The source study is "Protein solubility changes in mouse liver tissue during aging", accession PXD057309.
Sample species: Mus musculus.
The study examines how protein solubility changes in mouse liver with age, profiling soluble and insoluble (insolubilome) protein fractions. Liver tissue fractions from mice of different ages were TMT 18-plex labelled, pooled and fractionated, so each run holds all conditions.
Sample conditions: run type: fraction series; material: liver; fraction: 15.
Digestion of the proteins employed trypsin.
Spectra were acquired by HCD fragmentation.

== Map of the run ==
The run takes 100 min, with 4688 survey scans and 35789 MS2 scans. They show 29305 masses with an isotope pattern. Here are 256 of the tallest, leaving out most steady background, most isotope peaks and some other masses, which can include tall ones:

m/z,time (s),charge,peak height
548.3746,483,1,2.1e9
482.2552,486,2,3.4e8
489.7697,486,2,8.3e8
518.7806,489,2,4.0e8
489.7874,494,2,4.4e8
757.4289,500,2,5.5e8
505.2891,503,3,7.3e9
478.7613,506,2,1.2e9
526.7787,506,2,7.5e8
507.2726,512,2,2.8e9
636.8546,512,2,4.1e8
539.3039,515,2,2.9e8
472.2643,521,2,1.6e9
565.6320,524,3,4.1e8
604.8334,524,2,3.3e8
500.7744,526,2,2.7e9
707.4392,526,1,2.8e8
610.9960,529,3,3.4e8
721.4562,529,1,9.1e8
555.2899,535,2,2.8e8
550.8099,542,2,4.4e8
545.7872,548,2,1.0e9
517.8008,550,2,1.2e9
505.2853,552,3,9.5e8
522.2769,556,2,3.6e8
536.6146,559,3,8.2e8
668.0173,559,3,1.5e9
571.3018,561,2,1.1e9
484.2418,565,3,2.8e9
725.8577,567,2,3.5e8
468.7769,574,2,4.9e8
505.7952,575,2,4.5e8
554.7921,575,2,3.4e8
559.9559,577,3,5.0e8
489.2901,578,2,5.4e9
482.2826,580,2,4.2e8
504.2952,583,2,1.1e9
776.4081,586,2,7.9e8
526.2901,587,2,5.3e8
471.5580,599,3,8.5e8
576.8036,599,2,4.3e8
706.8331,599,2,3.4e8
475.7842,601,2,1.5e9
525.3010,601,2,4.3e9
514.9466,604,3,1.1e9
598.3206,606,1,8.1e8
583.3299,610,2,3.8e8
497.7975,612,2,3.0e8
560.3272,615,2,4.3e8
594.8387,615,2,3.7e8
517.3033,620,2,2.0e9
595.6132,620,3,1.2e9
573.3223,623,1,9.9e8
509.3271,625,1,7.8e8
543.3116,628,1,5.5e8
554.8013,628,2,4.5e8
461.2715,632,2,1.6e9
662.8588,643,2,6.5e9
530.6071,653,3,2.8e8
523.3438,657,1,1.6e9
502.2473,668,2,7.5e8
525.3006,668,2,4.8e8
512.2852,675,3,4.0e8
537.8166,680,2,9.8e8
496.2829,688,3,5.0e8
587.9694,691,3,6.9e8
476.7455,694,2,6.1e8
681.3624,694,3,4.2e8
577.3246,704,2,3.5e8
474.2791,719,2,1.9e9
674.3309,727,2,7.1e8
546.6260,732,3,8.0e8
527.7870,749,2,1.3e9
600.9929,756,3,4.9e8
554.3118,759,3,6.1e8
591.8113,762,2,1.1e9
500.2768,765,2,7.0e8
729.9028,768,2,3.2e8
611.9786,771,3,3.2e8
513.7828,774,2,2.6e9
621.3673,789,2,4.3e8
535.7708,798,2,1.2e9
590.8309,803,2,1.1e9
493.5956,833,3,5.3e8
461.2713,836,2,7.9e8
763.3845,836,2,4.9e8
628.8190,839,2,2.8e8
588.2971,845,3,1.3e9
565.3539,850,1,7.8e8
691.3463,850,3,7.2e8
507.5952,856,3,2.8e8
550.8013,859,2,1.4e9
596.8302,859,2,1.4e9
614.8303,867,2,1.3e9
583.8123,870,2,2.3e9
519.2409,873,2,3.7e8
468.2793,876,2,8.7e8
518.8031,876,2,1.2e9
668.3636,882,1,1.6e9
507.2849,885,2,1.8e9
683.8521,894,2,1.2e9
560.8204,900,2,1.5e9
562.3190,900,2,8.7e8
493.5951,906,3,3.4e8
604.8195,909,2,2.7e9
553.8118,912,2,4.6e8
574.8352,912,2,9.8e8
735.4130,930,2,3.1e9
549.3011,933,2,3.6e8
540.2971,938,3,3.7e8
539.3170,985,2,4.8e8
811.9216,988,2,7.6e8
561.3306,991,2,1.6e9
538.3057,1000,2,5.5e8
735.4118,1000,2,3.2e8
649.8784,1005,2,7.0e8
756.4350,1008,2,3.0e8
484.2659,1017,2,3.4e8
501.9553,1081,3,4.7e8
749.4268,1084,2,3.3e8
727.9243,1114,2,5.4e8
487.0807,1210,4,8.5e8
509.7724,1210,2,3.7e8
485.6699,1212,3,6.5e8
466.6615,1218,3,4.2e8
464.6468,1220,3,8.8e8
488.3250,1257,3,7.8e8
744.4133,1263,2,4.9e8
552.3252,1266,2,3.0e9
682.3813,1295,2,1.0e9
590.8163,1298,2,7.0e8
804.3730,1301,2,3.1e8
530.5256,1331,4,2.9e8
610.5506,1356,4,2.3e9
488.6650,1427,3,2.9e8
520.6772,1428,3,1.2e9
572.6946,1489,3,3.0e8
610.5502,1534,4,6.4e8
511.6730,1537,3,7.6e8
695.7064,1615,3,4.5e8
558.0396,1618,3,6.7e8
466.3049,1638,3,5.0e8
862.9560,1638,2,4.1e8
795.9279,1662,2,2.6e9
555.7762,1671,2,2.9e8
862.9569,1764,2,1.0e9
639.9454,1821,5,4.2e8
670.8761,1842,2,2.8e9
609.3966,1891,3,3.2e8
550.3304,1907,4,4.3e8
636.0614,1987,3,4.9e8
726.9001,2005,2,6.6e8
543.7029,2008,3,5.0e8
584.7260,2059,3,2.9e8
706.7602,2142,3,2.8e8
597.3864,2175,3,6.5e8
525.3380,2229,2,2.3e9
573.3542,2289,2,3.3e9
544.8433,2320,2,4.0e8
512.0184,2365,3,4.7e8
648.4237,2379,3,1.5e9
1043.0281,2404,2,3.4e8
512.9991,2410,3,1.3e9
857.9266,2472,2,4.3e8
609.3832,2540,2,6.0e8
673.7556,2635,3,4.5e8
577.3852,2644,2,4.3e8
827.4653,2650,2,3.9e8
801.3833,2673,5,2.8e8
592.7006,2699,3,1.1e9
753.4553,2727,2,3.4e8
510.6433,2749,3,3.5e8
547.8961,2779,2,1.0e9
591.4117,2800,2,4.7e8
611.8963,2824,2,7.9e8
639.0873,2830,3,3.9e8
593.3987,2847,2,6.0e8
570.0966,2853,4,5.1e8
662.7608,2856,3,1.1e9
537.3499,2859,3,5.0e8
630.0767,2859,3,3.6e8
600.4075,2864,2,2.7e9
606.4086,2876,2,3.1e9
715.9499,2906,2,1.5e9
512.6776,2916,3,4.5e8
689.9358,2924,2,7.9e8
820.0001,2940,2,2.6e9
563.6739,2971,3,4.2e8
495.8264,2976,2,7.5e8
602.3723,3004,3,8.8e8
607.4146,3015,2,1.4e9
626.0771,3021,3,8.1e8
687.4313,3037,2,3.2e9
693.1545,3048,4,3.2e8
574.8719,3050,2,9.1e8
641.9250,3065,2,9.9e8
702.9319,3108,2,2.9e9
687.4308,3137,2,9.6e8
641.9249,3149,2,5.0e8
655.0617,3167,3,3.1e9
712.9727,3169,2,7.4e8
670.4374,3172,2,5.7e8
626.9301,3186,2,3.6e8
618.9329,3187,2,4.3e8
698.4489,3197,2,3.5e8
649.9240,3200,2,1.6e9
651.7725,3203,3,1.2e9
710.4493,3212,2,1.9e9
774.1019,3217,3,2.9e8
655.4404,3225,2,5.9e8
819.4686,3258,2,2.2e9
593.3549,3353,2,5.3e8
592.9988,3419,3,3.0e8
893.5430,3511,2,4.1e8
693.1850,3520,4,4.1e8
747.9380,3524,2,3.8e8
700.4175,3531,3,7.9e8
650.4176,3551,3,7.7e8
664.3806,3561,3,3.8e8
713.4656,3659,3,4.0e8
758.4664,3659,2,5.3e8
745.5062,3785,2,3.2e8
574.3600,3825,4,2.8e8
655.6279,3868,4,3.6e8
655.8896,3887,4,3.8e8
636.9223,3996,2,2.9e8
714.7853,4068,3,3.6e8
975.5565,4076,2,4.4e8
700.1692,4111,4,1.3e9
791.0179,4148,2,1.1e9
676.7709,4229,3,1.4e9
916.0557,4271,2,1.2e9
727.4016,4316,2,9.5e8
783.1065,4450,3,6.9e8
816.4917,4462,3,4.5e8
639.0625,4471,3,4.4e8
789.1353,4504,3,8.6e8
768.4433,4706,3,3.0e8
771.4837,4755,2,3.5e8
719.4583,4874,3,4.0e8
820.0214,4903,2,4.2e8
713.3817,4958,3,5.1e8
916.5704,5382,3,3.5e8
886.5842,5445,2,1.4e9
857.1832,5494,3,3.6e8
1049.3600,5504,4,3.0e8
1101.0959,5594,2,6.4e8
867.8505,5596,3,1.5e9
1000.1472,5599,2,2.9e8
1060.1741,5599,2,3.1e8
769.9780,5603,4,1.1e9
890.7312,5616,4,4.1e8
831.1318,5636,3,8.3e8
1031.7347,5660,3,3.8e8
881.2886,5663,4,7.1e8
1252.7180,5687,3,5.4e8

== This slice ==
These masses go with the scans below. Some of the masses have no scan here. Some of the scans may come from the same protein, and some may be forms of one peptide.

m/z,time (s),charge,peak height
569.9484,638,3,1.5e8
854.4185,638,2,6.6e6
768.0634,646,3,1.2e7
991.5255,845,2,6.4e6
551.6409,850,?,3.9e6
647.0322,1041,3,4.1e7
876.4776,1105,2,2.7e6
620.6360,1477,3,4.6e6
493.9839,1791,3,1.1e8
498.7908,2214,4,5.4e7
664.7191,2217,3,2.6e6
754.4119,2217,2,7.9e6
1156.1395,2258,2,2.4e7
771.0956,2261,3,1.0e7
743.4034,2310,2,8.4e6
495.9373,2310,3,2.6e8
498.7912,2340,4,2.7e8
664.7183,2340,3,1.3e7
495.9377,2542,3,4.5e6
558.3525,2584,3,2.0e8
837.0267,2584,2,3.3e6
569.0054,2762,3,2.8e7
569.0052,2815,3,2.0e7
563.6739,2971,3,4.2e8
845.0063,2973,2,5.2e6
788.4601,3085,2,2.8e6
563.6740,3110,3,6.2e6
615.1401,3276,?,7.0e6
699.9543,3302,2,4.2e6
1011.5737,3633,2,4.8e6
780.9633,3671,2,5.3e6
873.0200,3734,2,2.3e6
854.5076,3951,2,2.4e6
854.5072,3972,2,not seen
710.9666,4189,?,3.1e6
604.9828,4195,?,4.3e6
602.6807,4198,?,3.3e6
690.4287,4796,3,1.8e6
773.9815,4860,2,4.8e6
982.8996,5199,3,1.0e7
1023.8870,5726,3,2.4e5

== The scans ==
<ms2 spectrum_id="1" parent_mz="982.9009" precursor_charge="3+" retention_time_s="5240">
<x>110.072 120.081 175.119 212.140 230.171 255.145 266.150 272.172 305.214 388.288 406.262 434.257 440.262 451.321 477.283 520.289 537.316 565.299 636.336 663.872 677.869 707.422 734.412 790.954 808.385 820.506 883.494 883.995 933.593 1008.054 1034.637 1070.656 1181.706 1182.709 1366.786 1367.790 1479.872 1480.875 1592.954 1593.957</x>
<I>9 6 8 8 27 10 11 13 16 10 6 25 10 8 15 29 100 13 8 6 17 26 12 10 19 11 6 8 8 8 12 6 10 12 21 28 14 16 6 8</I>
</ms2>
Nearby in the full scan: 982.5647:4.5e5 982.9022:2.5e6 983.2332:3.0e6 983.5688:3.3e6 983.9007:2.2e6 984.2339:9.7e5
Peptide call: [TMTpro]-EMAGDNK[TMTpro]LLGQFTLIGIPPAPR
Estimated probability: 99%
Peak labels:
y1	175.12
y2	272.17
y4	440.26
y5	537.32
y7	707.42
y8	820.51
y9	933.59
y10	1034.64
y11	1181.71
y13	1366.79
y14	1479.87
y15	1592.95
b1	434.26
b2	565.30
b3	636.34
b5	808.39
b7^2	677.87
b8^2	734.41
b9^2	790.95
b11^2	883.49
y2-NH3	255.15
y5-NH3	520.29
a1	406.26
int. PPA	266.15
imm(F)	120.08
cleaved tag	305.21
b11^2 iso1	884.00
y11 iso1	1182.71
y13 iso1	1367.79
y14 iso1	1480.88
y15 iso1	1593.96

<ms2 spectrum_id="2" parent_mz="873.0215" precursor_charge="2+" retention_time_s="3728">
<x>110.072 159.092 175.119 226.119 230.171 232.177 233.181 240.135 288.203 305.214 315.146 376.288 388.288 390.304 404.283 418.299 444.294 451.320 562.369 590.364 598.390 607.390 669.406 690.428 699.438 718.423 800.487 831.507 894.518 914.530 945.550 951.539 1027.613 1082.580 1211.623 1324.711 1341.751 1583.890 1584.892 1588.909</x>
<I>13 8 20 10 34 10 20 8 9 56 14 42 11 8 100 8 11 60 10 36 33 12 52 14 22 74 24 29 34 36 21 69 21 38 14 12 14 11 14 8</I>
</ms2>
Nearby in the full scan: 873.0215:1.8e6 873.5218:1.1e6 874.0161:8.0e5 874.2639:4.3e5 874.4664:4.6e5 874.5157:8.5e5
Peptide call: [TMTpro]-VWQINTTFK[TMTpro]
Estimated probability: 99%
Peak labels:
y1	451.32
y2	598.39
y3	699.44
y4	800.49
y5	914.53
y6	1027.61
y8	1341.75
b1	404.28
b2	590.36
b3	718.42
b4	831.51
b5	945.55
a1	376.29
a2	562.37
a3	690.43
int. WQ	315.15
imm(W)	159.09
cleaved tag	305.21

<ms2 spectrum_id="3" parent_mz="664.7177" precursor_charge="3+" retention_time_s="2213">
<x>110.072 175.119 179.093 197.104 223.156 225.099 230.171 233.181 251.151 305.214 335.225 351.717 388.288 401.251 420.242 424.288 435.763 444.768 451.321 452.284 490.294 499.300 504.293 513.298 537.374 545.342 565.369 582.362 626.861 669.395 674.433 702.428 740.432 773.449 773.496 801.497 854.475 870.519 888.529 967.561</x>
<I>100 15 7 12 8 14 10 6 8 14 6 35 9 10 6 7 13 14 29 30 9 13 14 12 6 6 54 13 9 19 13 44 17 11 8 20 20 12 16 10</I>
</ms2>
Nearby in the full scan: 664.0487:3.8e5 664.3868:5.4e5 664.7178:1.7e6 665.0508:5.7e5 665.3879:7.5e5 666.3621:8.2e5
Peptide call: [TMTpro]-FIHVSHLNASMK[TMTpro]
Estimated probability: 99%
Peak labels:
y1	451.32
y2	582.36
y3	669.40
y4	740.43
y5	854.48
y6	967.56
b1	452.28
b2	565.37
b3	702.43
b3^2	351.72
b4	801.50
b4^2	401.25
b5	888.53
b5^2	444.77
b6^2	513.30
b8^2	626.86
b5-H2O	870.52
b5-H2O^2	435.76
b6-H2O^2	504.29
a1	424.29
a2	537.37
a3	674.43
a4	773.50
int. SH-CO	197.10
int. IH-CO	223.16
int. SH	225.10
int. IH	251.15
imm(H)	110.07
cleaved tag	305.21

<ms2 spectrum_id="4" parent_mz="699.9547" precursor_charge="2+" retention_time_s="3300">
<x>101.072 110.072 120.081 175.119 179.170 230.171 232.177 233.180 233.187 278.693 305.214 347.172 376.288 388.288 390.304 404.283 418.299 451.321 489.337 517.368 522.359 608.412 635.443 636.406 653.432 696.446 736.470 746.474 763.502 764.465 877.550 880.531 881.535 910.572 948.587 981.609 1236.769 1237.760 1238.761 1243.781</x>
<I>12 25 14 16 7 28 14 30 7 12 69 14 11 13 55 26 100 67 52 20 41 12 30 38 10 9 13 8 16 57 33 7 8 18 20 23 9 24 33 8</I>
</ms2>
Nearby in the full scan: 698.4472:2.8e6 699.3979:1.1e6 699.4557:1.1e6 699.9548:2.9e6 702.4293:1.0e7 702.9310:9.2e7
Peptide call: [TMTpro]-IAFQLAK[TMTpro]
Estimated probability: 99%
Peak labels:
y1	451.32
y2	522.36
y3	635.44
y4	763.50
y5	910.57
y6	981.61
b1	418.30
b2	489.34
b3	636.41
b4	764.47
b5	877.55
b6	948.59
y4-NH3	746.47
a1	390.30
a3	608.41
a4	736.47
int. AFQ	347.17
imm(Q)	101.07
imm(F)	120.08
cleaved tag	305.21

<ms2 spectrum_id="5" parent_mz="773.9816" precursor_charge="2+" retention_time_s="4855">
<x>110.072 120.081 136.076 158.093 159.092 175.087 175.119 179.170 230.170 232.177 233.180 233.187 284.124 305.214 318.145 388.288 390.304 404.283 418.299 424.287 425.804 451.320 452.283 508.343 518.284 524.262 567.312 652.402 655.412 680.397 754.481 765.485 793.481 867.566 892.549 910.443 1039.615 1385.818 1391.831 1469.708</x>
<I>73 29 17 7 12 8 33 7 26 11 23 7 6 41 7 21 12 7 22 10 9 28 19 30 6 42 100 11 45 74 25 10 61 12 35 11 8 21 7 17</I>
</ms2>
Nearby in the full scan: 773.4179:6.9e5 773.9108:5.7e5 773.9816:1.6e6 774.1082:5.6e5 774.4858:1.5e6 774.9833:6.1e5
Peptide call: [TMTpro]-FDIIVFGK[TMTpro]
Estimated probability: 99%
Peak labels:
y1	451.32
y2	508.34
y3	655.41
y4	754.48
y5	867.57
b1	452.28
b2	567.31
b3	680.40
b4	793.48
b5	892.55
b6	1039.62
a1	424.29
a3	652.40
a4	765.49
imm(F)	120.08
cleaved tag	305.21

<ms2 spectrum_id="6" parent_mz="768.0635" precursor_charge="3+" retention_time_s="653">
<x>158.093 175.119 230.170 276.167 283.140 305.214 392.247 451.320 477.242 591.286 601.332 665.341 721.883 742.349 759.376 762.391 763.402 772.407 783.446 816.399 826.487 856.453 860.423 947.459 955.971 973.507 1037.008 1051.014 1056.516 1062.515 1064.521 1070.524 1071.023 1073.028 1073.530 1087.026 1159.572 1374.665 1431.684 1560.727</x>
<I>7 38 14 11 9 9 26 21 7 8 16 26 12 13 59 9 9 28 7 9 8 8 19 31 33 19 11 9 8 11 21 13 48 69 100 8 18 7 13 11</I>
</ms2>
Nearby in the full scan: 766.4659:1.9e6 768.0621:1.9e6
Peptide call: [TMTpro]-SPPREGSQGELTPANSQSR
Estimated probability: 99%
Peak labels:
y1	175.12
y4	477.24
y5	591.29
y7	759.38
y8	860.42
y9	973.51
y11	1159.57
y13	1374.67
y14	1431.68
y15	1560.73
y18^2	955.97
b1	392.25
b10^2	665.34
b11^2	721.88
b12^2	772.41
b14^2	856.45
y1-NH3	158.09
y7-NH3	742.35
y18-NH3^2	947.46
b12-H2O^2	763.40
parent-NH3^3	762.39
int. PAN	283.14
cleaved tag	305.21

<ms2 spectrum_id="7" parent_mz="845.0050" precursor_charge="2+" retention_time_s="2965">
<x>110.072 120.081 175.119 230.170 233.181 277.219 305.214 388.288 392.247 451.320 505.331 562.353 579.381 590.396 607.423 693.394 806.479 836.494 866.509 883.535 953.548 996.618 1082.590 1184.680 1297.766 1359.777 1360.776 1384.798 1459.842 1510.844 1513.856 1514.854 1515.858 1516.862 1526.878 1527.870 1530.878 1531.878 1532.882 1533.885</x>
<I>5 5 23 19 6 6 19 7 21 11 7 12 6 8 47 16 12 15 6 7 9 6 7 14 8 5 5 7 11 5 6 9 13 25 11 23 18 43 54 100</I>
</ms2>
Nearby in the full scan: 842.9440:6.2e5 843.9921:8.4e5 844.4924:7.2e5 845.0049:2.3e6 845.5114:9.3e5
Peptide call: [TMTpro]-SLGMIFEK[TMTpro]R
Estimated probability: 99%
Peak labels:
y1	175.12
y2	607.42
y4	883.54
y5	996.62
y7	1184.68
y8	1297.77
b1	392.25
b2	505.33
b3	562.35
b4	693.39
b5	806.48
b6	953.55
b7	1082.59
y2-NH3	590.40
y4-NH3	866.51
parent-NH3^2	836.49
imm(F)	120.08
cleaved tag	305.21

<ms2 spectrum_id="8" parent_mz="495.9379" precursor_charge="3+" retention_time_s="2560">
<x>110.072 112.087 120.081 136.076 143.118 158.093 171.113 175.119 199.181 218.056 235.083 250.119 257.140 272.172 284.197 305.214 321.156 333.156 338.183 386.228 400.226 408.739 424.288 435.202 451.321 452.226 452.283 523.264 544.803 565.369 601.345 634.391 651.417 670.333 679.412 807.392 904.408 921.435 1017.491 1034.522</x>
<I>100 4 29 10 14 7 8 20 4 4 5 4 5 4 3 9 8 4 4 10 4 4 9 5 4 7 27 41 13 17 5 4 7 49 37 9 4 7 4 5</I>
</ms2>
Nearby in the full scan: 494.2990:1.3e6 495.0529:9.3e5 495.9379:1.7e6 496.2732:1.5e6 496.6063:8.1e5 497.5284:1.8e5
Peptide call: [TMTpro]-FLNHFANYR
Estimated probability: 99%
Peak labels:
y1	175.12
y2	338.18
y3	452.23
y4	523.26
y5	670.33
y6	807.39
y7	921.44
y8	1034.52
b1	452.28
b2	565.37
b3	679.41
b4^2	408.74
y1-NH3	158.09
y2-NH3	321.16
y3-NH3	435.20
y7-NH3	904.41
y8-NH3	1017.49
b4-NH3^2	400.23
a1	424.29
a3	651.42
int. FAN	333.16
imm(H)	110.07
imm(R-NH3)	112.09
imm(F)	120.08
imm(Y)	136.08
cleaved tag	305.21

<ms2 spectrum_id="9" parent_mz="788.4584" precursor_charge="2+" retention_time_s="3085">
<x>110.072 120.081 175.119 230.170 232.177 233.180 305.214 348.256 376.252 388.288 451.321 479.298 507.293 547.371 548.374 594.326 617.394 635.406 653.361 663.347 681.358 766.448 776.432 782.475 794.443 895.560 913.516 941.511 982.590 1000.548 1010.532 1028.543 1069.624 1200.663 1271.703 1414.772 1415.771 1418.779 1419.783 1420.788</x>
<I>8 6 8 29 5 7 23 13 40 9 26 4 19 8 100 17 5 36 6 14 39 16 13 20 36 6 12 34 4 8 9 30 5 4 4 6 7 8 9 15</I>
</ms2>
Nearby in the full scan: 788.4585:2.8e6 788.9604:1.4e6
Peptide call: [TMTpro]-AMSSLFSPK[TMTpro]
Estimated probability: 99%
Peak labels:
y1	451.32
y2	548.37
y3	635.41
y4	782.48
y5	895.56
y6	982.59
y7	1069.62
y8	1200.66
b1	376.25
b2	507.29
b3	594.33
b4	681.36
b5	794.44
b6	941.51
b7	1028.54
y3-H2O	617.39
b4-H2O	663.35
b5-H2O	776.43
b7-H2O	1010.53
a1	348.26
a2	479.30
a4	653.36
a5	766.45
a6	913.52
a7	1000.55
imm(F)	120.08
cleaved tag	305.21

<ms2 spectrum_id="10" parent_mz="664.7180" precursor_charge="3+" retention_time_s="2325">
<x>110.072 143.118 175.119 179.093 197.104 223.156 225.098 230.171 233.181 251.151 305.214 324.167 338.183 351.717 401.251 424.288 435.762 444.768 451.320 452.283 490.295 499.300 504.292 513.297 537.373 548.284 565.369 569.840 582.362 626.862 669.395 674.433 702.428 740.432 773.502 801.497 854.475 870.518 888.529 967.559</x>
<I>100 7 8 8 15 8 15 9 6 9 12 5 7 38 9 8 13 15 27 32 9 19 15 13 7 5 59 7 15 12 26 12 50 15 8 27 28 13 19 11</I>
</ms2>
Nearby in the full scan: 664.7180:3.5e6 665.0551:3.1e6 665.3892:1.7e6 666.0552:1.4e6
Same precursor as scan 3, but 2 min later. Recurring here: that scan's b6^2, b8^2, y1, y2, y3, y4, y5 and y6.
Peptide call: [TMTpro]-FIHVSHLNASMK[TMTpro]
Estimated probability: 99%
Peak labels:
y1	451.32
y2	582.36
y3	669.40
y4	740.43
y5	854.48
y6	967.56
b1	452.28
b2	565.37
b3	702.43
b3^2	351.72
b4	801.50
b4^2	401.25
b5	888.53
b5^2	444.77
b6^2	513.30
b7^2	569.84
b8^2	626.86
b5-H2O	870.52
b5-H2O^2	435.76
b6-H2O^2	504.29
a1	424.29
a2	537.37
a3	674.43
a4	773.50
int. SH-CO	197.10
int. IH-CO	223.16
int. SH	225.10
int. IH	251.15
int. HVS	324.17
int. SHL	338.18
imm(H)	110.07
cleaved tag	305.21

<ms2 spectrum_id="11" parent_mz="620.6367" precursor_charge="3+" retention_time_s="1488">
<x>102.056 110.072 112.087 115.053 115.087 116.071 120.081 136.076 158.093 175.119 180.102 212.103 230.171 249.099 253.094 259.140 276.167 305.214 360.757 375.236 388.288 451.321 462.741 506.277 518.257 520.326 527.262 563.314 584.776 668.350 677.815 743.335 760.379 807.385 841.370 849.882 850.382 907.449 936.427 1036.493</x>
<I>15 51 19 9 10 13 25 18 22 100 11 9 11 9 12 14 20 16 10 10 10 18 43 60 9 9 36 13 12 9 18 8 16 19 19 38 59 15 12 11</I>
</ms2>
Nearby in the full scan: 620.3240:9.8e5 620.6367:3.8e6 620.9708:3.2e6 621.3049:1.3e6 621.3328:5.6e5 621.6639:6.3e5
Peptide call: [TMTpro]-SGNEDEFRDMVTR
Estimated probability: 99%
Peak labels:
y1	175.12
y2	276.17
y3	375.24
y4	506.28
y7^2	462.74
y8^2	527.26
y9^2	584.78
b3	563.31
b5	807.39
b6	936.43
b9^2	677.82
b10^2	743.34
y1-NH3	158.09
y2-NH3	259.14
y6-NH3	760.38
y7-NH3	907.45
y8-NH3	1036.49
y8-H2O^2	518.26
imm(E)	102.06
imm(R-NH3)	112.09
imm(F)	120.08
cleaved tag	305.21

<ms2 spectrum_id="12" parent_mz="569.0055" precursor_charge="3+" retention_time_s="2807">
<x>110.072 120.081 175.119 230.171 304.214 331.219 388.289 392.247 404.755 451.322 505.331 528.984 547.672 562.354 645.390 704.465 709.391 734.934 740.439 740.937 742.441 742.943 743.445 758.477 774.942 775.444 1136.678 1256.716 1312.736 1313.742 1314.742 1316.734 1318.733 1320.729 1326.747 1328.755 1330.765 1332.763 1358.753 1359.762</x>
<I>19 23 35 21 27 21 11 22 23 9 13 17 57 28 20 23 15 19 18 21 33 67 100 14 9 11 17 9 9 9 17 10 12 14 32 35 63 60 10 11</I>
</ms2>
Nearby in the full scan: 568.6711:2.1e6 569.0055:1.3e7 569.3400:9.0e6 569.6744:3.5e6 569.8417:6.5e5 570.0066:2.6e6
Against scan 7, the neutral mass is about 16.00 Da heavier. Recurring here: scan 7's b1, b2, b3 and y1. Moved by the same mass: that scan's b4 to 709.39.
Peptide call: [TMTpro]-SLGM[Oxidation]IFEK[TMTpro]R
Estimated probability: 99%
Peak labels:
y1	175.12
y2^2	304.21
b1	392.25
b2	505.33
b3	562.35
b4	709.39
y7-CH4SO	1136.68
b4-CH4SO	645.39
b5-CH4SO	758.48
parent-CH4SO^3	547.67
imm(F)	120.08

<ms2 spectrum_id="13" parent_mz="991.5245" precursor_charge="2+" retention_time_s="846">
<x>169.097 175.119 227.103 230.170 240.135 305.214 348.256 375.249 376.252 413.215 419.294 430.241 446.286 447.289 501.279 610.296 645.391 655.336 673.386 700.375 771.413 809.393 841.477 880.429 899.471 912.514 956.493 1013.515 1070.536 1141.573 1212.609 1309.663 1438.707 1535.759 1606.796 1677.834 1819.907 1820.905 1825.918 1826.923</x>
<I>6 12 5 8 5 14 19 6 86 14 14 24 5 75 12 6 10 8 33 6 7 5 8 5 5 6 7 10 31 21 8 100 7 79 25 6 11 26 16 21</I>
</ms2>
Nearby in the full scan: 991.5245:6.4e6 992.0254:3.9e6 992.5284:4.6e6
Peptide call: [TMTpro]-AAPEPAAGGGGAAAQAPSAR
Estimated probability: 99%
Peak labels:
y1	175.12
y4	430.24
y5	501.28
y7	700.38
y8	771.41
y10	899.47
y11	956.49
y12	1013.52
y13	1070.54
y14	1141.57
y15	1212.61
y16	1309.66
y16^2	655.34
y17	1438.71
y18	1535.76
y19	1606.80
b1	376.25
b2	447.29
b4	673.39
b6	841.48
b7	912.51
y4-NH3	413.22
a1	348.26
a2	419.29
a4	645.39
int. AP	169.10
int. PE	227.10
int. PAA	240.14
cleaved tag	305.21

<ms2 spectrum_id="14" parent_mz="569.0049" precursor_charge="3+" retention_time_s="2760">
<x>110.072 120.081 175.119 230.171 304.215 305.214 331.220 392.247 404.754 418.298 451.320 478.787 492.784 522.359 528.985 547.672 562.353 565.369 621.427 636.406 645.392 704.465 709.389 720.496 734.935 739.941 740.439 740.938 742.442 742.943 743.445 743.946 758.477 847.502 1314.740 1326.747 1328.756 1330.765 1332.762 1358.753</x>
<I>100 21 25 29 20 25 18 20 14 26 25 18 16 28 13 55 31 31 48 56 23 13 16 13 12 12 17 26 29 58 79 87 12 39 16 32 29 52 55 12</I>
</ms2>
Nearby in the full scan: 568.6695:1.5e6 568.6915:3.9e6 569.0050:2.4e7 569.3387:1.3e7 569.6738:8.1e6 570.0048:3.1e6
Same precursor as scan 12. The peaks in common include scan 12's b1, b3, b4, y1 and y2^2.
Peptide call: [TMTpro]-SLGM[Oxidation]IFEK[TMTpro]R
Estimated probability: 90%
Peak labels:
y1	175.12
y2^2	304.22
b1	392.25
b3	562.35
b4	709.39
b4-CH4SO	645.39
b5-CH4SO	758.48
parent-CH4SO^3	547.67
imm(F)	120.08
cleaved tag	305.21

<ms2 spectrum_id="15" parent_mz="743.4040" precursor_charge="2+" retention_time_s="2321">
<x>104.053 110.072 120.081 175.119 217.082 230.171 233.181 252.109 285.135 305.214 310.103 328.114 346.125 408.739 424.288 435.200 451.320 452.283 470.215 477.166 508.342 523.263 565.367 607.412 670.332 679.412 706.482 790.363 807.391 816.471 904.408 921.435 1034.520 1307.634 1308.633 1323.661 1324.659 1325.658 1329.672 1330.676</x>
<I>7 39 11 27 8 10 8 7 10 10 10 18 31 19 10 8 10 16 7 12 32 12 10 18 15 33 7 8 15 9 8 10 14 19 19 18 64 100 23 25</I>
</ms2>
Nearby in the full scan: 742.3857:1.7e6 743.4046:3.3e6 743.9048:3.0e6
The same neutral mass as scan 8, in a different charge state, but 4 min earlier. Recurring here: that scan's b3, b4^2, y1, y4, y5, y6, y7 and y8.
Peptide call: [TMTpro]-FLNHFANYR
Estimated probability: 99%
Peak labels:
y1	175.12
y4	523.26
y5	670.33
y6	807.39
y7	921.44
y8	1034.52
b1	452.28
b2	565.37
b3	679.41
b4	816.47
b4^2	408.74
y3-NH3	435.20
y6-NH3	790.36
y7-NH3	904.41
a1	424.29
int. NHFA	470.22
imm(H)	110.07
imm(F)	120.08
cleaved tag	305.21

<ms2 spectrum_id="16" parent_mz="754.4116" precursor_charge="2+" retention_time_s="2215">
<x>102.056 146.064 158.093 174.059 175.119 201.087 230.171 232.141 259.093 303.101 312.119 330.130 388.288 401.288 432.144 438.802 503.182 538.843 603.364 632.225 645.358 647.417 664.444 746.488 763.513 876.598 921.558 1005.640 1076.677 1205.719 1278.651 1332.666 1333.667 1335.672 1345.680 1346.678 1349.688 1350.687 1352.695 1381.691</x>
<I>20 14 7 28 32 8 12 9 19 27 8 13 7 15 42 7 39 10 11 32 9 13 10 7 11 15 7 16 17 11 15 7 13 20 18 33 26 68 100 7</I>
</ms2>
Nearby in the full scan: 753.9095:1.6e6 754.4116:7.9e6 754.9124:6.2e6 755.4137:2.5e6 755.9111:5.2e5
Peptide call: [Acetyl]-MEEAELVK[TMTpro]GR
Estimated probability: 99%
Peak labels:
y1	175.12
y2	232.14
y3	664.44
y4	763.51
y5	876.60
y5^2	438.80
y6	1005.64
y7	1076.68
y7^2	538.84
y8	1205.72
y8^2	603.36
b1	174.06
b2	303.10
b3	432.14
b4	503.18
b5	632.23
y1-NH3	158.09
y3-NH3	647.42
y4-NH3	746.49
a1	146.06
int. EA	201.09
int. EE	259.09
int. EEA-H2O	312.12
int. EEA	330.13
imm(E)	102.06

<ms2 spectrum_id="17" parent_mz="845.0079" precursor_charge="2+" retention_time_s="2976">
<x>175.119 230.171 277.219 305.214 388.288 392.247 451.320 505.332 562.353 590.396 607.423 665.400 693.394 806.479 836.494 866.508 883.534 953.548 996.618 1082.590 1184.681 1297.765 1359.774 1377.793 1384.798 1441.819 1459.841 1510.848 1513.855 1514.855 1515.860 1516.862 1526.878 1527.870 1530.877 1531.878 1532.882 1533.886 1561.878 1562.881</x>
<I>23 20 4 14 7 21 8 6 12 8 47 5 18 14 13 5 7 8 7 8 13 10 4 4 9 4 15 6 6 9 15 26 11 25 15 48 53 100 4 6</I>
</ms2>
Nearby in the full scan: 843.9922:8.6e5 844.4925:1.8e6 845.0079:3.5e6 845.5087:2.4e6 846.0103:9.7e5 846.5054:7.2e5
The same precursor as scan 7 and at about the same time. The peaks in common include scan 7's b6, b7, y1, y2, y4, y5, y7 and y8.
Peptide call: [TMTpro]-SLGMIFEK[TMTpro]R
Estimated probability: 99%
Peak labels:
y1	175.12
y2	607.42
y4	883.53
y5	996.62
y7	1184.68
y8	1297.77
b1	392.25
b2	505.33
b3	562.35
b4	693.39
b5	806.48
b6	953.55
b7	1082.59
y2-NH3	590.40
y4-NH3	866.51
a4	665.40
parent-NH3^2	836.49
cleaved tag	305.21

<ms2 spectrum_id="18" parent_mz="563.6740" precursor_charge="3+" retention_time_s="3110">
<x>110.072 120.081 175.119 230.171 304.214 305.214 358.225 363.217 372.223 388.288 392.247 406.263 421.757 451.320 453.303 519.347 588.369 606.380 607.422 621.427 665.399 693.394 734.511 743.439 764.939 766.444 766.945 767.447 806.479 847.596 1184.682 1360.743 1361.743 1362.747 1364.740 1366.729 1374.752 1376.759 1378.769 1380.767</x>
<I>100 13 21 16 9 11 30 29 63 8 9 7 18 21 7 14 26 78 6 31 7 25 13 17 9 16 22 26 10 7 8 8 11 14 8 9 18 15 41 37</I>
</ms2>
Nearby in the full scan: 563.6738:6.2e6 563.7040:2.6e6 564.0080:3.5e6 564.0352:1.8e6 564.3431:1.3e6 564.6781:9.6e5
Same neutral mass as scan 17, at another charge, but 2 min later. Shared peaks include that scan's b1, b4, b5, y1, y2 and y7.
Peptide call: [TMTpro]-SLGMIFEK[TMTpro]R
Estimated probability: 90%
Peak labels:
y1	175.12
y2	607.42
y2^2	304.21
y7	1184.68
b1	392.25
b4	693.39
b5	806.48
a4	665.40
imm(F)	120.08
cleaved tag	305.21

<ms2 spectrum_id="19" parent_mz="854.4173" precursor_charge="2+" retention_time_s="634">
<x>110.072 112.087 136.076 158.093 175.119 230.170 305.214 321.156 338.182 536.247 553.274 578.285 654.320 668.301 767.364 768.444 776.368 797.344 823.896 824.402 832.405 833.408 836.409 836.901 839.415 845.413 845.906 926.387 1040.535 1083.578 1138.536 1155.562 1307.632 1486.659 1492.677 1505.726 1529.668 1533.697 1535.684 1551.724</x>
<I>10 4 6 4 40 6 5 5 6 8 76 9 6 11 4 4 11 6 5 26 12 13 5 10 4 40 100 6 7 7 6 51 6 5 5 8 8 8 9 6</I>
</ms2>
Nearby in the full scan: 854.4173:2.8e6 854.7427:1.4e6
Peptide call: [TMTpro]-SSFREEDNTYR
Estimated probability: 99%
Peak labels:
y1	175.12
y2	338.18
y4	553.27
y5	668.30
y6	797.34
y7	926.39
b6	1040.54
b7	1155.56
b7^2	578.29
b10^2	767.36
y1-NH3	158.09
y2-NH3	321.16
y4-NH3	536.25
b7-NH3	1138.54
parent-H2O^2	845.41
parent-NH3^2	845.91
imm(R-NH3)	112.09
imm(Y)	136.08
cleaved tag	305.21

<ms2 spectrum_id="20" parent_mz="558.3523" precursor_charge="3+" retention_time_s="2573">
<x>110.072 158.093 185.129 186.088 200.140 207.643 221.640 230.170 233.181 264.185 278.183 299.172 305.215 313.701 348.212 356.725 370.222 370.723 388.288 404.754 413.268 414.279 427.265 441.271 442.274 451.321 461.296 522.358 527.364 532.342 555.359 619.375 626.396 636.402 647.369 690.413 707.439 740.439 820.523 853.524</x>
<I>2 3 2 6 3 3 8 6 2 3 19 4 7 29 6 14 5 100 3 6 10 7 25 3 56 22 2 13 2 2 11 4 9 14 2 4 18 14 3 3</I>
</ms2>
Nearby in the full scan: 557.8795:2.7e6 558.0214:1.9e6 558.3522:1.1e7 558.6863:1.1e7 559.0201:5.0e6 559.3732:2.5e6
Peptide call: [TMTpro]-HIANLLANAK[TMTpro]
Estimated probability: 99%
Peak labels:
y1	451.32
y2	522.36
y3	636.40
y4	707.44
y5	820.52
b1	442.27
b1^2	221.64
b2	555.36
b2^2	278.18
b3	626.40
b3^2	313.70
b4	740.44
b4^2	370.72
b5	853.52
b5^2	427.27
y3-NH3	619.38
y4-NH3	690.41
a1	414.28
a2	527.36
int. AN-CO	158.09
int. IA	185.13
int. AN	186.09
int. IAN	299.17
imm(H)	110.07
cleaved tag	305.22

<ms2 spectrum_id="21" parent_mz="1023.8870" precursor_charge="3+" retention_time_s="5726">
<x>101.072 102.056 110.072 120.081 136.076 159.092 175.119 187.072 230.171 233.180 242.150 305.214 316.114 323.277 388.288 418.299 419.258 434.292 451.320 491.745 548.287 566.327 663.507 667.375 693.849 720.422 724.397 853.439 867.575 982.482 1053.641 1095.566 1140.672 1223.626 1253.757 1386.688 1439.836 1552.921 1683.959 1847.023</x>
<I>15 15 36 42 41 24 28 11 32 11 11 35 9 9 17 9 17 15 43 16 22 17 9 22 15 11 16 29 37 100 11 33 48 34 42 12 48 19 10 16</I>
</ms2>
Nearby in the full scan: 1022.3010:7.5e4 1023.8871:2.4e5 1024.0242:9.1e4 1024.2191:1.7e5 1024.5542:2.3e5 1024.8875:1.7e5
Peptide call: [TMTpro]-NFTGEEIQYMLWLSADLK[TMTpro]FR
Estimated probability: 99%
Peak labels:
y1	175.12
y4	867.58
y4^2	434.29
y6	1053.64
y7	1140.67
y8	1253.76
y9	1439.84
y9^2	720.42
y10	1552.92
y11	1683.96
y12	1847.02
b1	419.26
b2	566.33
b3	667.38
b4	724.40
b5	853.44
b6	982.48
b7	1095.57
b8	1223.63
b9	1386.69
int. GE	187.07
int. IQ	242.15
int. GEE	316.11
imm(Q)	101.07
imm(E)	102.06
imm(F)	120.08
imm(Y)	136.08
imm(W)	159.09
cleaved tag	305.21

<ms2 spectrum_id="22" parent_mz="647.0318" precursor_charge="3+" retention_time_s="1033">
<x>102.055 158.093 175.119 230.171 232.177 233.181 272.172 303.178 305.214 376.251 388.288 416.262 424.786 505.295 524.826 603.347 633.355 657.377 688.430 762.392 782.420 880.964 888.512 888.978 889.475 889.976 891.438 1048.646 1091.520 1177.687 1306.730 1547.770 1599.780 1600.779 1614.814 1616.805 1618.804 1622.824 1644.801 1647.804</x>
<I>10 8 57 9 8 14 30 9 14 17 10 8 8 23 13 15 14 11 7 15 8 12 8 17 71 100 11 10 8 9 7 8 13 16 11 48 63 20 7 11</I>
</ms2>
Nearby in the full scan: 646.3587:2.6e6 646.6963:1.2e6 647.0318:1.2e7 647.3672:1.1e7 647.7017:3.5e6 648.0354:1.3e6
Peptide call: [TMTpro]-AEQEEAEK[TMTpro]LQR
Estimated probability: 99%
Peak labels:
y1	175.12
y2	303.18
y3	416.26
y4^2	424.79
y6	1048.65
y6^2	524.83
y7	1177.69
y8	1306.73
y10^2	782.42
b1	376.25
b2	505.30
b3	633.36
b4	762.39
b5	891.44
b7	1091.52
y1-NH3	158.09
imm(E)	102.06
cleaved tag	305.21

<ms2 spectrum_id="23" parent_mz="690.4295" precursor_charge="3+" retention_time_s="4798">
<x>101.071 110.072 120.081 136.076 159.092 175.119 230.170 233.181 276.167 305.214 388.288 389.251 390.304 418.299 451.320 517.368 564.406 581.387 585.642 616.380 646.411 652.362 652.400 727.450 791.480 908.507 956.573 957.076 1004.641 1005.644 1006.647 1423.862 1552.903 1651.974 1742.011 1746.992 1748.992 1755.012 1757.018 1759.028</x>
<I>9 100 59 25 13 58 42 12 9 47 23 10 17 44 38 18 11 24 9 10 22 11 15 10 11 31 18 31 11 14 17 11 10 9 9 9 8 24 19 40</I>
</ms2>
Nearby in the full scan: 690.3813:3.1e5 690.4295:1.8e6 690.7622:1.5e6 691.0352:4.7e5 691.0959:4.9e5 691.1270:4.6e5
Peptide call: [TMTpro]-LVEFDLK[TMTpro]QVLTR
Estimated probability: 99%
Peak labels:
y1	175.12
y2	276.17
y3	389.25
y5	616.38
y7^2	581.39
y9	1423.86
y10	1552.90
y11	1651.97
b1	418.30
b2	517.37
b3	646.41
b5	908.51
b7^2	727.45
b8^2	791.48
a1	390.30
imm(Q)	101.07
imm(F)	120.08
cleaved tag	305.21

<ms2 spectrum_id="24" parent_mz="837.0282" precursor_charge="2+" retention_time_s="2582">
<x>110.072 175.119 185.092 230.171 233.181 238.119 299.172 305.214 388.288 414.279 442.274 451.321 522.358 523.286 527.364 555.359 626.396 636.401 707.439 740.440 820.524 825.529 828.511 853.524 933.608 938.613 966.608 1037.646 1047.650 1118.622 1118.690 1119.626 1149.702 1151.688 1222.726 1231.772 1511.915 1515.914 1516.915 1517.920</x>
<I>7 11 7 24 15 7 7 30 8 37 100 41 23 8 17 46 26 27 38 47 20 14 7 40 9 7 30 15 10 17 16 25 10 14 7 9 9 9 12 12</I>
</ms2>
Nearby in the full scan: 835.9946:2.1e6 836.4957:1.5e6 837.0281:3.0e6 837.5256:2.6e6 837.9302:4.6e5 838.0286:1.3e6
Same neutral mass as scan 20, in a different charge state and at about the same time. Shared peaks include that scan's b3, b4, b5, y1, y2, y3, y4 and y5.
Peptide call: [TMTpro]-HIANLLANAK[TMTpro]
Estimated probability: 99%
Peak labels:
y1	451.32
y2	522.36
y3	636.40
y4	707.44
y5	820.52
y6	933.61
y7	1047.65
y8	1118.69
y9	1231.77
b1	442.27
b2	555.36
b3	626.40
b4	740.44
b5	853.52
b6	966.61
b7	1037.65
b8	1151.69
b9	1222.73
a1	414.28
a2	527.36
a5	825.53
a6	938.61
parent-NH3^2	828.51
int. IAN	299.17
imm(H)	110.07
cleaved tag	305.21

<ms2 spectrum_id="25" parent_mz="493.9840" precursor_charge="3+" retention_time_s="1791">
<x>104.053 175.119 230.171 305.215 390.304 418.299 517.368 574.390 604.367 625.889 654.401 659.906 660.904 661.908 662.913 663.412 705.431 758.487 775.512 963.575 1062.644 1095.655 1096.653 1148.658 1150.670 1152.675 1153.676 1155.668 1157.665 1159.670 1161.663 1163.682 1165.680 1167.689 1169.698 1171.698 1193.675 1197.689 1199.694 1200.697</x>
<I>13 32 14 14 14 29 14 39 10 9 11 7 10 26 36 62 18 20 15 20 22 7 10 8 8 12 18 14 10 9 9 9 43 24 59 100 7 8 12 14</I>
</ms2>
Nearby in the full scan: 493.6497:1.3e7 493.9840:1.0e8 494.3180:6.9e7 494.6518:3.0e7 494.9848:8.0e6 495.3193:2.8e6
Peptide call: [TMTpro]-LVGMPAK[TMTpro]R
Estimated probability: 99%
Peak labels:
y1	175.12
y4	775.51
y6	963.58
y7	1062.64
b1	418.30
b2	517.37
b3	574.39
b4	705.43
y4-NH3	758.49
a1	390.30
imm(M)	104.05
cleaved tag	305.22

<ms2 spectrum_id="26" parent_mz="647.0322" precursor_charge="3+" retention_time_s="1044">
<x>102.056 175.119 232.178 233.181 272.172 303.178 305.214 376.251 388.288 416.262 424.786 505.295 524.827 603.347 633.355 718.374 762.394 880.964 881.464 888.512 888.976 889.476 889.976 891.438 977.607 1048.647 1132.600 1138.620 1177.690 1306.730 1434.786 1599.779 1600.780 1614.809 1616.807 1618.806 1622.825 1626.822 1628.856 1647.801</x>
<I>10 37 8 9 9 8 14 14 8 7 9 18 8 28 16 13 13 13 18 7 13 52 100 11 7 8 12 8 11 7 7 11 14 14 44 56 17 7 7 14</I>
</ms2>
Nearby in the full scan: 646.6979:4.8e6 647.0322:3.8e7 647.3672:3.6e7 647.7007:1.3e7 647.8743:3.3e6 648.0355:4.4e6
Same precursor as scan 22 and at about the same time. Shared peaks include that scan's y1, y2, y3, y4^2, y6, y6^2, y7 and y8.
Peptide call: [TMTpro]-AEQEEAEK[TMTpro]LQR
Estimated probability: 99%
Peak labels:
y1	175.12
y2	303.18
y3	416.26
y4^2	424.79
y5	977.61
y6	1048.65
y6^2	524.83
y7	1177.69
y8	1306.73
y9	1434.79
b1	376.25
b2	505.30
b3	633.36
b4	762.39
b5	891.44
imm(E)	102.06
cleaved tag	305.21

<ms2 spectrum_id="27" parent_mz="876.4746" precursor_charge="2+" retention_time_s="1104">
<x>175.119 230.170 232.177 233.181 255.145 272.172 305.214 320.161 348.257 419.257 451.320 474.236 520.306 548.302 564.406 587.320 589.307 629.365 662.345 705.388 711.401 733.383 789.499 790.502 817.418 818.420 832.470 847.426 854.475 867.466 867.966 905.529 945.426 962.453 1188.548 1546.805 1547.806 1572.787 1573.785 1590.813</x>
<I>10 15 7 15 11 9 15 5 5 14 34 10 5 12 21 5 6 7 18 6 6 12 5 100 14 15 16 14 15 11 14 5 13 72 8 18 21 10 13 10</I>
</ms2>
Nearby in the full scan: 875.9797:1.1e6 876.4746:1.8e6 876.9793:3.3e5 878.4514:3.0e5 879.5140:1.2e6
Peptide call: [TMTpro]-NENANDPELK[TMTpro]
Estimated probability: 99%
Peak labels:
y1	451.32
y2	564.41
y4	790.50
y5	905.53
b1	419.26
b2	548.30
b3	662.35
b4	733.38
b5	847.43
b6	962.45
b8	1188.55
b6-NH3	945.43
a2	520.31
a4	705.39
parent-H2O^2	867.47
parent-NH3^2	867.97
cleaved tag	305.21

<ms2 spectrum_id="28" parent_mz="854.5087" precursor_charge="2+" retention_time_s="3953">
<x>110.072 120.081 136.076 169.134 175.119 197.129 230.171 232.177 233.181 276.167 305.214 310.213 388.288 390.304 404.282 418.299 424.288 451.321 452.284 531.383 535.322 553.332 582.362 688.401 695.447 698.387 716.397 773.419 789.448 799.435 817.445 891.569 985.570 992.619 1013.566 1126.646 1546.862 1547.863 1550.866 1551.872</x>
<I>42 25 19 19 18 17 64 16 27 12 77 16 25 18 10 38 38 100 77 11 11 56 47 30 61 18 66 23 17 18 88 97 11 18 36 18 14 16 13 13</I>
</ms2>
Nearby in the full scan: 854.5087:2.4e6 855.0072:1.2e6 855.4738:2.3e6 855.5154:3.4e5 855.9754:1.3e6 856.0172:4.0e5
Peptide call: [TMTpro]-FTYTPVLMK[TMTpro]
Estimated probability: 99%
Peak labels:
y1	451.32
y2	582.36
y3	695.45
y5	891.57
y6	992.62
b1	452.28
b2	553.33
b3	716.40
b4	817.45
b6	1013.57
b7	1126.65
b2-H2O	535.32
b3-H2O	698.39
b4-H2O	799.44
a1	424.29
a3	688.40
a4	789.45
a6	985.57
int. PV-CO	169.13
int. PV	197.13
int. PVL	310.21
imm(F)	120.08
imm(Y)	136.08
cleaved tag	305.21

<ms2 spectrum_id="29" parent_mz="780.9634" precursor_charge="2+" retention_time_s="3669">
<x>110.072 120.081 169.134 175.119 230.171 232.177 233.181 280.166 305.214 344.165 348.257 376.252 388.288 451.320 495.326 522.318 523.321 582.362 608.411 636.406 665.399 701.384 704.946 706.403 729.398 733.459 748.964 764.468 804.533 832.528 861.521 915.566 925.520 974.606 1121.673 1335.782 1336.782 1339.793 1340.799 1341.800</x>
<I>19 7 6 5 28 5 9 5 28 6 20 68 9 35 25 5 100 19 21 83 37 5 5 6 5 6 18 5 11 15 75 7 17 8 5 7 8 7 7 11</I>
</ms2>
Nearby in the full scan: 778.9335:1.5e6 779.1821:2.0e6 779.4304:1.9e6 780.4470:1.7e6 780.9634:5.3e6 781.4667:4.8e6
Peptide call: [TMTpro]-AFLPVM[Oxidation]MK[TMTpro]
Estimated probability: 98%
Peak labels:
y1	451.32
y2	582.36
y3	729.40
y5	925.52
b1	376.25
b2	523.32
b3	636.41
b4	733.46
b5	832.53
y3-CH4SO	665.40
y4-CH4SO	764.47
y5-CH4SO	861.52
y6-CH4SO	974.61
y7-CH4SO	1121.67
b6-CH4SO	915.57
a1	348.26
a2	495.33
a3	608.41
a5	804.53
parent-CH4SO^2	748.96
int. PVM[Oxidation]	344.17
imm(F)	120.08
cleaved tag	305.21

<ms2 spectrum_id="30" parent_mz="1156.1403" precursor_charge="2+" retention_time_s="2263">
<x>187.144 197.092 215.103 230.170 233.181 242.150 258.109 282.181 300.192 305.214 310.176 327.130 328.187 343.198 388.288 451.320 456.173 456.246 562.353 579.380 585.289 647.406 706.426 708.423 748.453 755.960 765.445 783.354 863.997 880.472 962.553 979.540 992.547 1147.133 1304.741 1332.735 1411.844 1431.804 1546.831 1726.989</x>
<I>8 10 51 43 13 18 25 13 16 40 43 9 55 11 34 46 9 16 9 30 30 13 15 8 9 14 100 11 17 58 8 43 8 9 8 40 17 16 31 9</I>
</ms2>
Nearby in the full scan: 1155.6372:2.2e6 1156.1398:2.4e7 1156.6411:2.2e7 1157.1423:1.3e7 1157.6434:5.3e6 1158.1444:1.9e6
Peptide call: [Acetyl]-ATLQESEVK[TMTpro]VDGEQK[TMTpro]
Estimated probability: 99%
Peak labels:
y1	451.32
y2	579.38
y3	708.42
y4	765.45
y5	880.47
y6	979.54
y7	1411.84
y7^2	706.43
y8^2	755.96
y10	1726.99
y10^2	864.00
y12^2	992.55
b2	215.10
b3	328.19
b4	456.25
b5	585.29
b9	1332.74
b10	1431.80
b11	1546.83
y2-NH3	562.35
b2-H2O	197.09
b3-H2O	310.18
b7-H2O	783.35
a3	300.19
a9	1304.74
parent-H2O^2	1147.13
int. LQ	242.15
int. QE	258.11
int. TLQ	343.20
int. K[TMTpro]VD	647.41
int. SEVK[TMTpro]	748.45
cleaved tag	305.21

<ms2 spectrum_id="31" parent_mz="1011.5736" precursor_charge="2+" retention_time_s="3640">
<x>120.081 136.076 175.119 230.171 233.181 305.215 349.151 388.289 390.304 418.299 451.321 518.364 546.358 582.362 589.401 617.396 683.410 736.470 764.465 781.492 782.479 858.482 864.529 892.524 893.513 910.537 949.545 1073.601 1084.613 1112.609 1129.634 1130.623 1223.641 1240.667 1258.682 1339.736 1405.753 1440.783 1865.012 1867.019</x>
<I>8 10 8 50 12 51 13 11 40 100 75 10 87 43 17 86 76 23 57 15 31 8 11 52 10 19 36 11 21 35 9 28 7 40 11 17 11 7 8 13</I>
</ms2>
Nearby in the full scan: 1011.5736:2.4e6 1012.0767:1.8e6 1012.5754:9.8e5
Peptide call: [TMTpro]-LQAFQGYQVTMK[TMTpro]
Estimated probability: 99%
Peak labels:
y1	451.32
y2	582.36
y3	683.41
y4	782.48
y5	910.54
y6	1073.60
y7	1130.62
y8	1258.68
y9	1405.75
b1	418.30
b2	546.36
b3	617.40
b4	764.47
b5	892.52
b6	949.55
b7	1112.61
b8	1240.67
b9	1339.74
b10	1440.78
y5-NH3	893.51
b8-NH3	1223.64
a1	390.30
a2	518.36
a3	589.40
a4	736.47
a5	864.53
a7	1084.61
int. QGY	349.15
imm(F)	120.08
imm(Y)	136.08
cleaved tag	305.22

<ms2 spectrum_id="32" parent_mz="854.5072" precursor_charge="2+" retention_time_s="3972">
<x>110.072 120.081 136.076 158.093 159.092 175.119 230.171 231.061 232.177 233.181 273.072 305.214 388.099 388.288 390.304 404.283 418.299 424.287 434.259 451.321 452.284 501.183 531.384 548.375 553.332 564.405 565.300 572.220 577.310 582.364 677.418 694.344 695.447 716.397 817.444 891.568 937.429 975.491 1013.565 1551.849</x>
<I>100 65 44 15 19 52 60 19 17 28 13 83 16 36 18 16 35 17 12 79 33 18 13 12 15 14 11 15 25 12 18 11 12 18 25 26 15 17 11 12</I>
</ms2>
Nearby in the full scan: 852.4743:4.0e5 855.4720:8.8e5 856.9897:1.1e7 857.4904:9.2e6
Same precursor as scan 28 and at about the same time. Recurring here: scan 28's b2, b3, b4, b6, y1, y2, y3 and y5.
Peptide call: [TMTpro]-FTYTPVLMK[TMTpro]
Estimated probability: 99%
Peak labels:
y1	451.32
y2	582.36
y3	695.45
y5	891.57
b1	452.28
b2	553.33
b3	716.40
b4	817.44
b6	1013.57
a1	424.29
imm(F)	120.08
imm(Y)	136.08
cleaved tag	305.21

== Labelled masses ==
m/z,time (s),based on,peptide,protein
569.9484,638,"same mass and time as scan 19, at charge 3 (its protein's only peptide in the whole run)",[TMTpro]-SSFREEDNTYR,Ap1g1 (rests on one peptide)
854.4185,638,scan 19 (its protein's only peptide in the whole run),[TMTpro]-SSFREEDNTYR,Ap1g1 (rests on one peptide)
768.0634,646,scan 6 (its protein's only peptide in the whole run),[TMTpro]-SPPREGSQGELTPANSQSR,Gps1 (rests on one peptide)
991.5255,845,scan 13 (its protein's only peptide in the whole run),[TMTpro]-AAPEPAAGGGGAAAQAPSAR,Crls1 (rests on one peptide)
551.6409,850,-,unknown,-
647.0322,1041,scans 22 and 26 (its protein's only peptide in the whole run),[TMTpro]-AEQEEAEK[TMTpro]LQR,Rrs1 (rests on one peptide)
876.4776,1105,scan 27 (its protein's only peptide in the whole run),[TMTpro]-NENANDPELK[TMTpro],Dnajc10 (rests on one peptide)
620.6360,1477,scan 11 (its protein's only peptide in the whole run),[TMTpro]-SGNEDEFRDMVTR,Amy2a5 (rests on one peptide)
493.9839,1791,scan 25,[TMTpro]-LVGMPAK[TMTpro]R,Hspa9
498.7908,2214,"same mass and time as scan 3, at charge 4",[TMTpro]-FIHVSHLNASMK[TMTpro],Ndufa9
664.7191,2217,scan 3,[TMTpro]-FIHVSHLNASMK[TMTpro],Ndufa9
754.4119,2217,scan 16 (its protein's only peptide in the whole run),[Acetyl]-MEEAELVK[TMTpro]GR,Palmd (rests on one peptide)
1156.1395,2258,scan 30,[Acetyl]-ATLQESEVK[TMTpro]VDGEQK[TMTpro],Kars1
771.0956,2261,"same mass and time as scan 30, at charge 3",[Acetyl]-ATLQESEVK[TMTpro]VDGEQK[TMTpro],Kars1
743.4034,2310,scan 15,[TMTpro]-FLNHFANYR,Ndufa9
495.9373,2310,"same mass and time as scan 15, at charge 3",[TMTpro]-FLNHFANYR,Ndufa9
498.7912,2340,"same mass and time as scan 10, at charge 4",[TMTpro]-FIHVSHLNASMK[TMTpro],Ndufa9
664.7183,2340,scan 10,[TMTpro]-FIHVSHLNASMK[TMTpro],Ndufa9
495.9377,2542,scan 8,[TMTpro]-FLNHFANYR,Ndufa9
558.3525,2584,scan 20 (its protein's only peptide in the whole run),[TMTpro]-HIANLLANAK[TMTpro],Nudt12 (rests on one peptide)
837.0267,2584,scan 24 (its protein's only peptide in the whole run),[TMTpro]-HIANLLANAK[TMTpro],Nudt12 (rests on one peptide)
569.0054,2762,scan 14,[TMTpro]-SLGM[Oxidation]IFEK[TMTpro]R,Otc
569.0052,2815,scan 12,[TMTpro]-SLGM[Oxidation]IFEK[TMTpro]R,Otc
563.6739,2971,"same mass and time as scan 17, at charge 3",[TMTpro]-SLGMIFEK[TMTpro]R,Otc
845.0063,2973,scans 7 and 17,[TMTpro]-SLGMIFEK[TMTpro]R,Otc
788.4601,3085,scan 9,[TMTpro]-AMSSLFSPK[TMTpro],Sars1
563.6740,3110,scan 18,[TMTpro]-SLGMIFEK[TMTpro]R,Otc
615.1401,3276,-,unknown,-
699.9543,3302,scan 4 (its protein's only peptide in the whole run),[TMTpro]-IAFQLAK[TMTpro],Svil (rests on one peptide)
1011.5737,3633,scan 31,[TMTpro]-LQAFQGYQVTMK[TMTpro],Otc
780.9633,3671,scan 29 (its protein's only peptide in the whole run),[TMTpro]-AFLPVM[Oxidation]MK[TMTpro],Hsd17b11 (rests on one peptide)
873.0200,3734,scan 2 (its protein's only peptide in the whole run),[TMTpro]-VWQINTTFK[TMTpro],Thumpd3 (rests on one peptide)
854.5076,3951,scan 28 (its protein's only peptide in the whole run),[TMTpro]-FTYTPVLMK[TMTpro],Nfatc3 (rests on one peptide)
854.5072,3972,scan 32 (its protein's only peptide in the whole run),[TMTpro]-FTYTPVLMK[TMTpro],Nfatc3 (rests on one peptide)
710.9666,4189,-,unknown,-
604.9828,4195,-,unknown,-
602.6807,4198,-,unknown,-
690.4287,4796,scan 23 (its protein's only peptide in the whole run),[TMTpro]-LVEFDLK[TMTpro]QVLTR,Fars2 (rests on one peptide)
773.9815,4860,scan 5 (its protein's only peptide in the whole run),[TMTpro]-FDIIVFGK[TMTpro],P2rx4 (rests on one peptide)
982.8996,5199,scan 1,[TMTpro]-EMAGDNK[TMTpro]LLGQFTLIGIPPAPR,Hspa9
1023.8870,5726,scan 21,[TMTpro]-NFTGEEIQYMLWLSADLK[TMTpro]FR,Otc

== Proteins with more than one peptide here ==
- Scans 1 and 25: 2 peptides of Stress-70 protein, mitochondrial (Hspa9, P38647). These scans cover residues 100-107 and 492-513 of its 679 residues.
- Scans 3, 8, 10 and 15: 2 peptides of NADH dehydrogenase [ubiquinone] 1 alpha subcomplex subunit 9, mitochondrial (Ndufa9, Q9DC69). These scans cover residues 164-175 and 213-221 of its 377 residues.
- Scans 7, 12, 14, 17, 18, 21 and 31: 3 peptides of Ornithine transcarbamylase, mitochondrial (Otc, P11725). These scans cover residues 47-66, 81-89 and 278-289 of its 354 residues.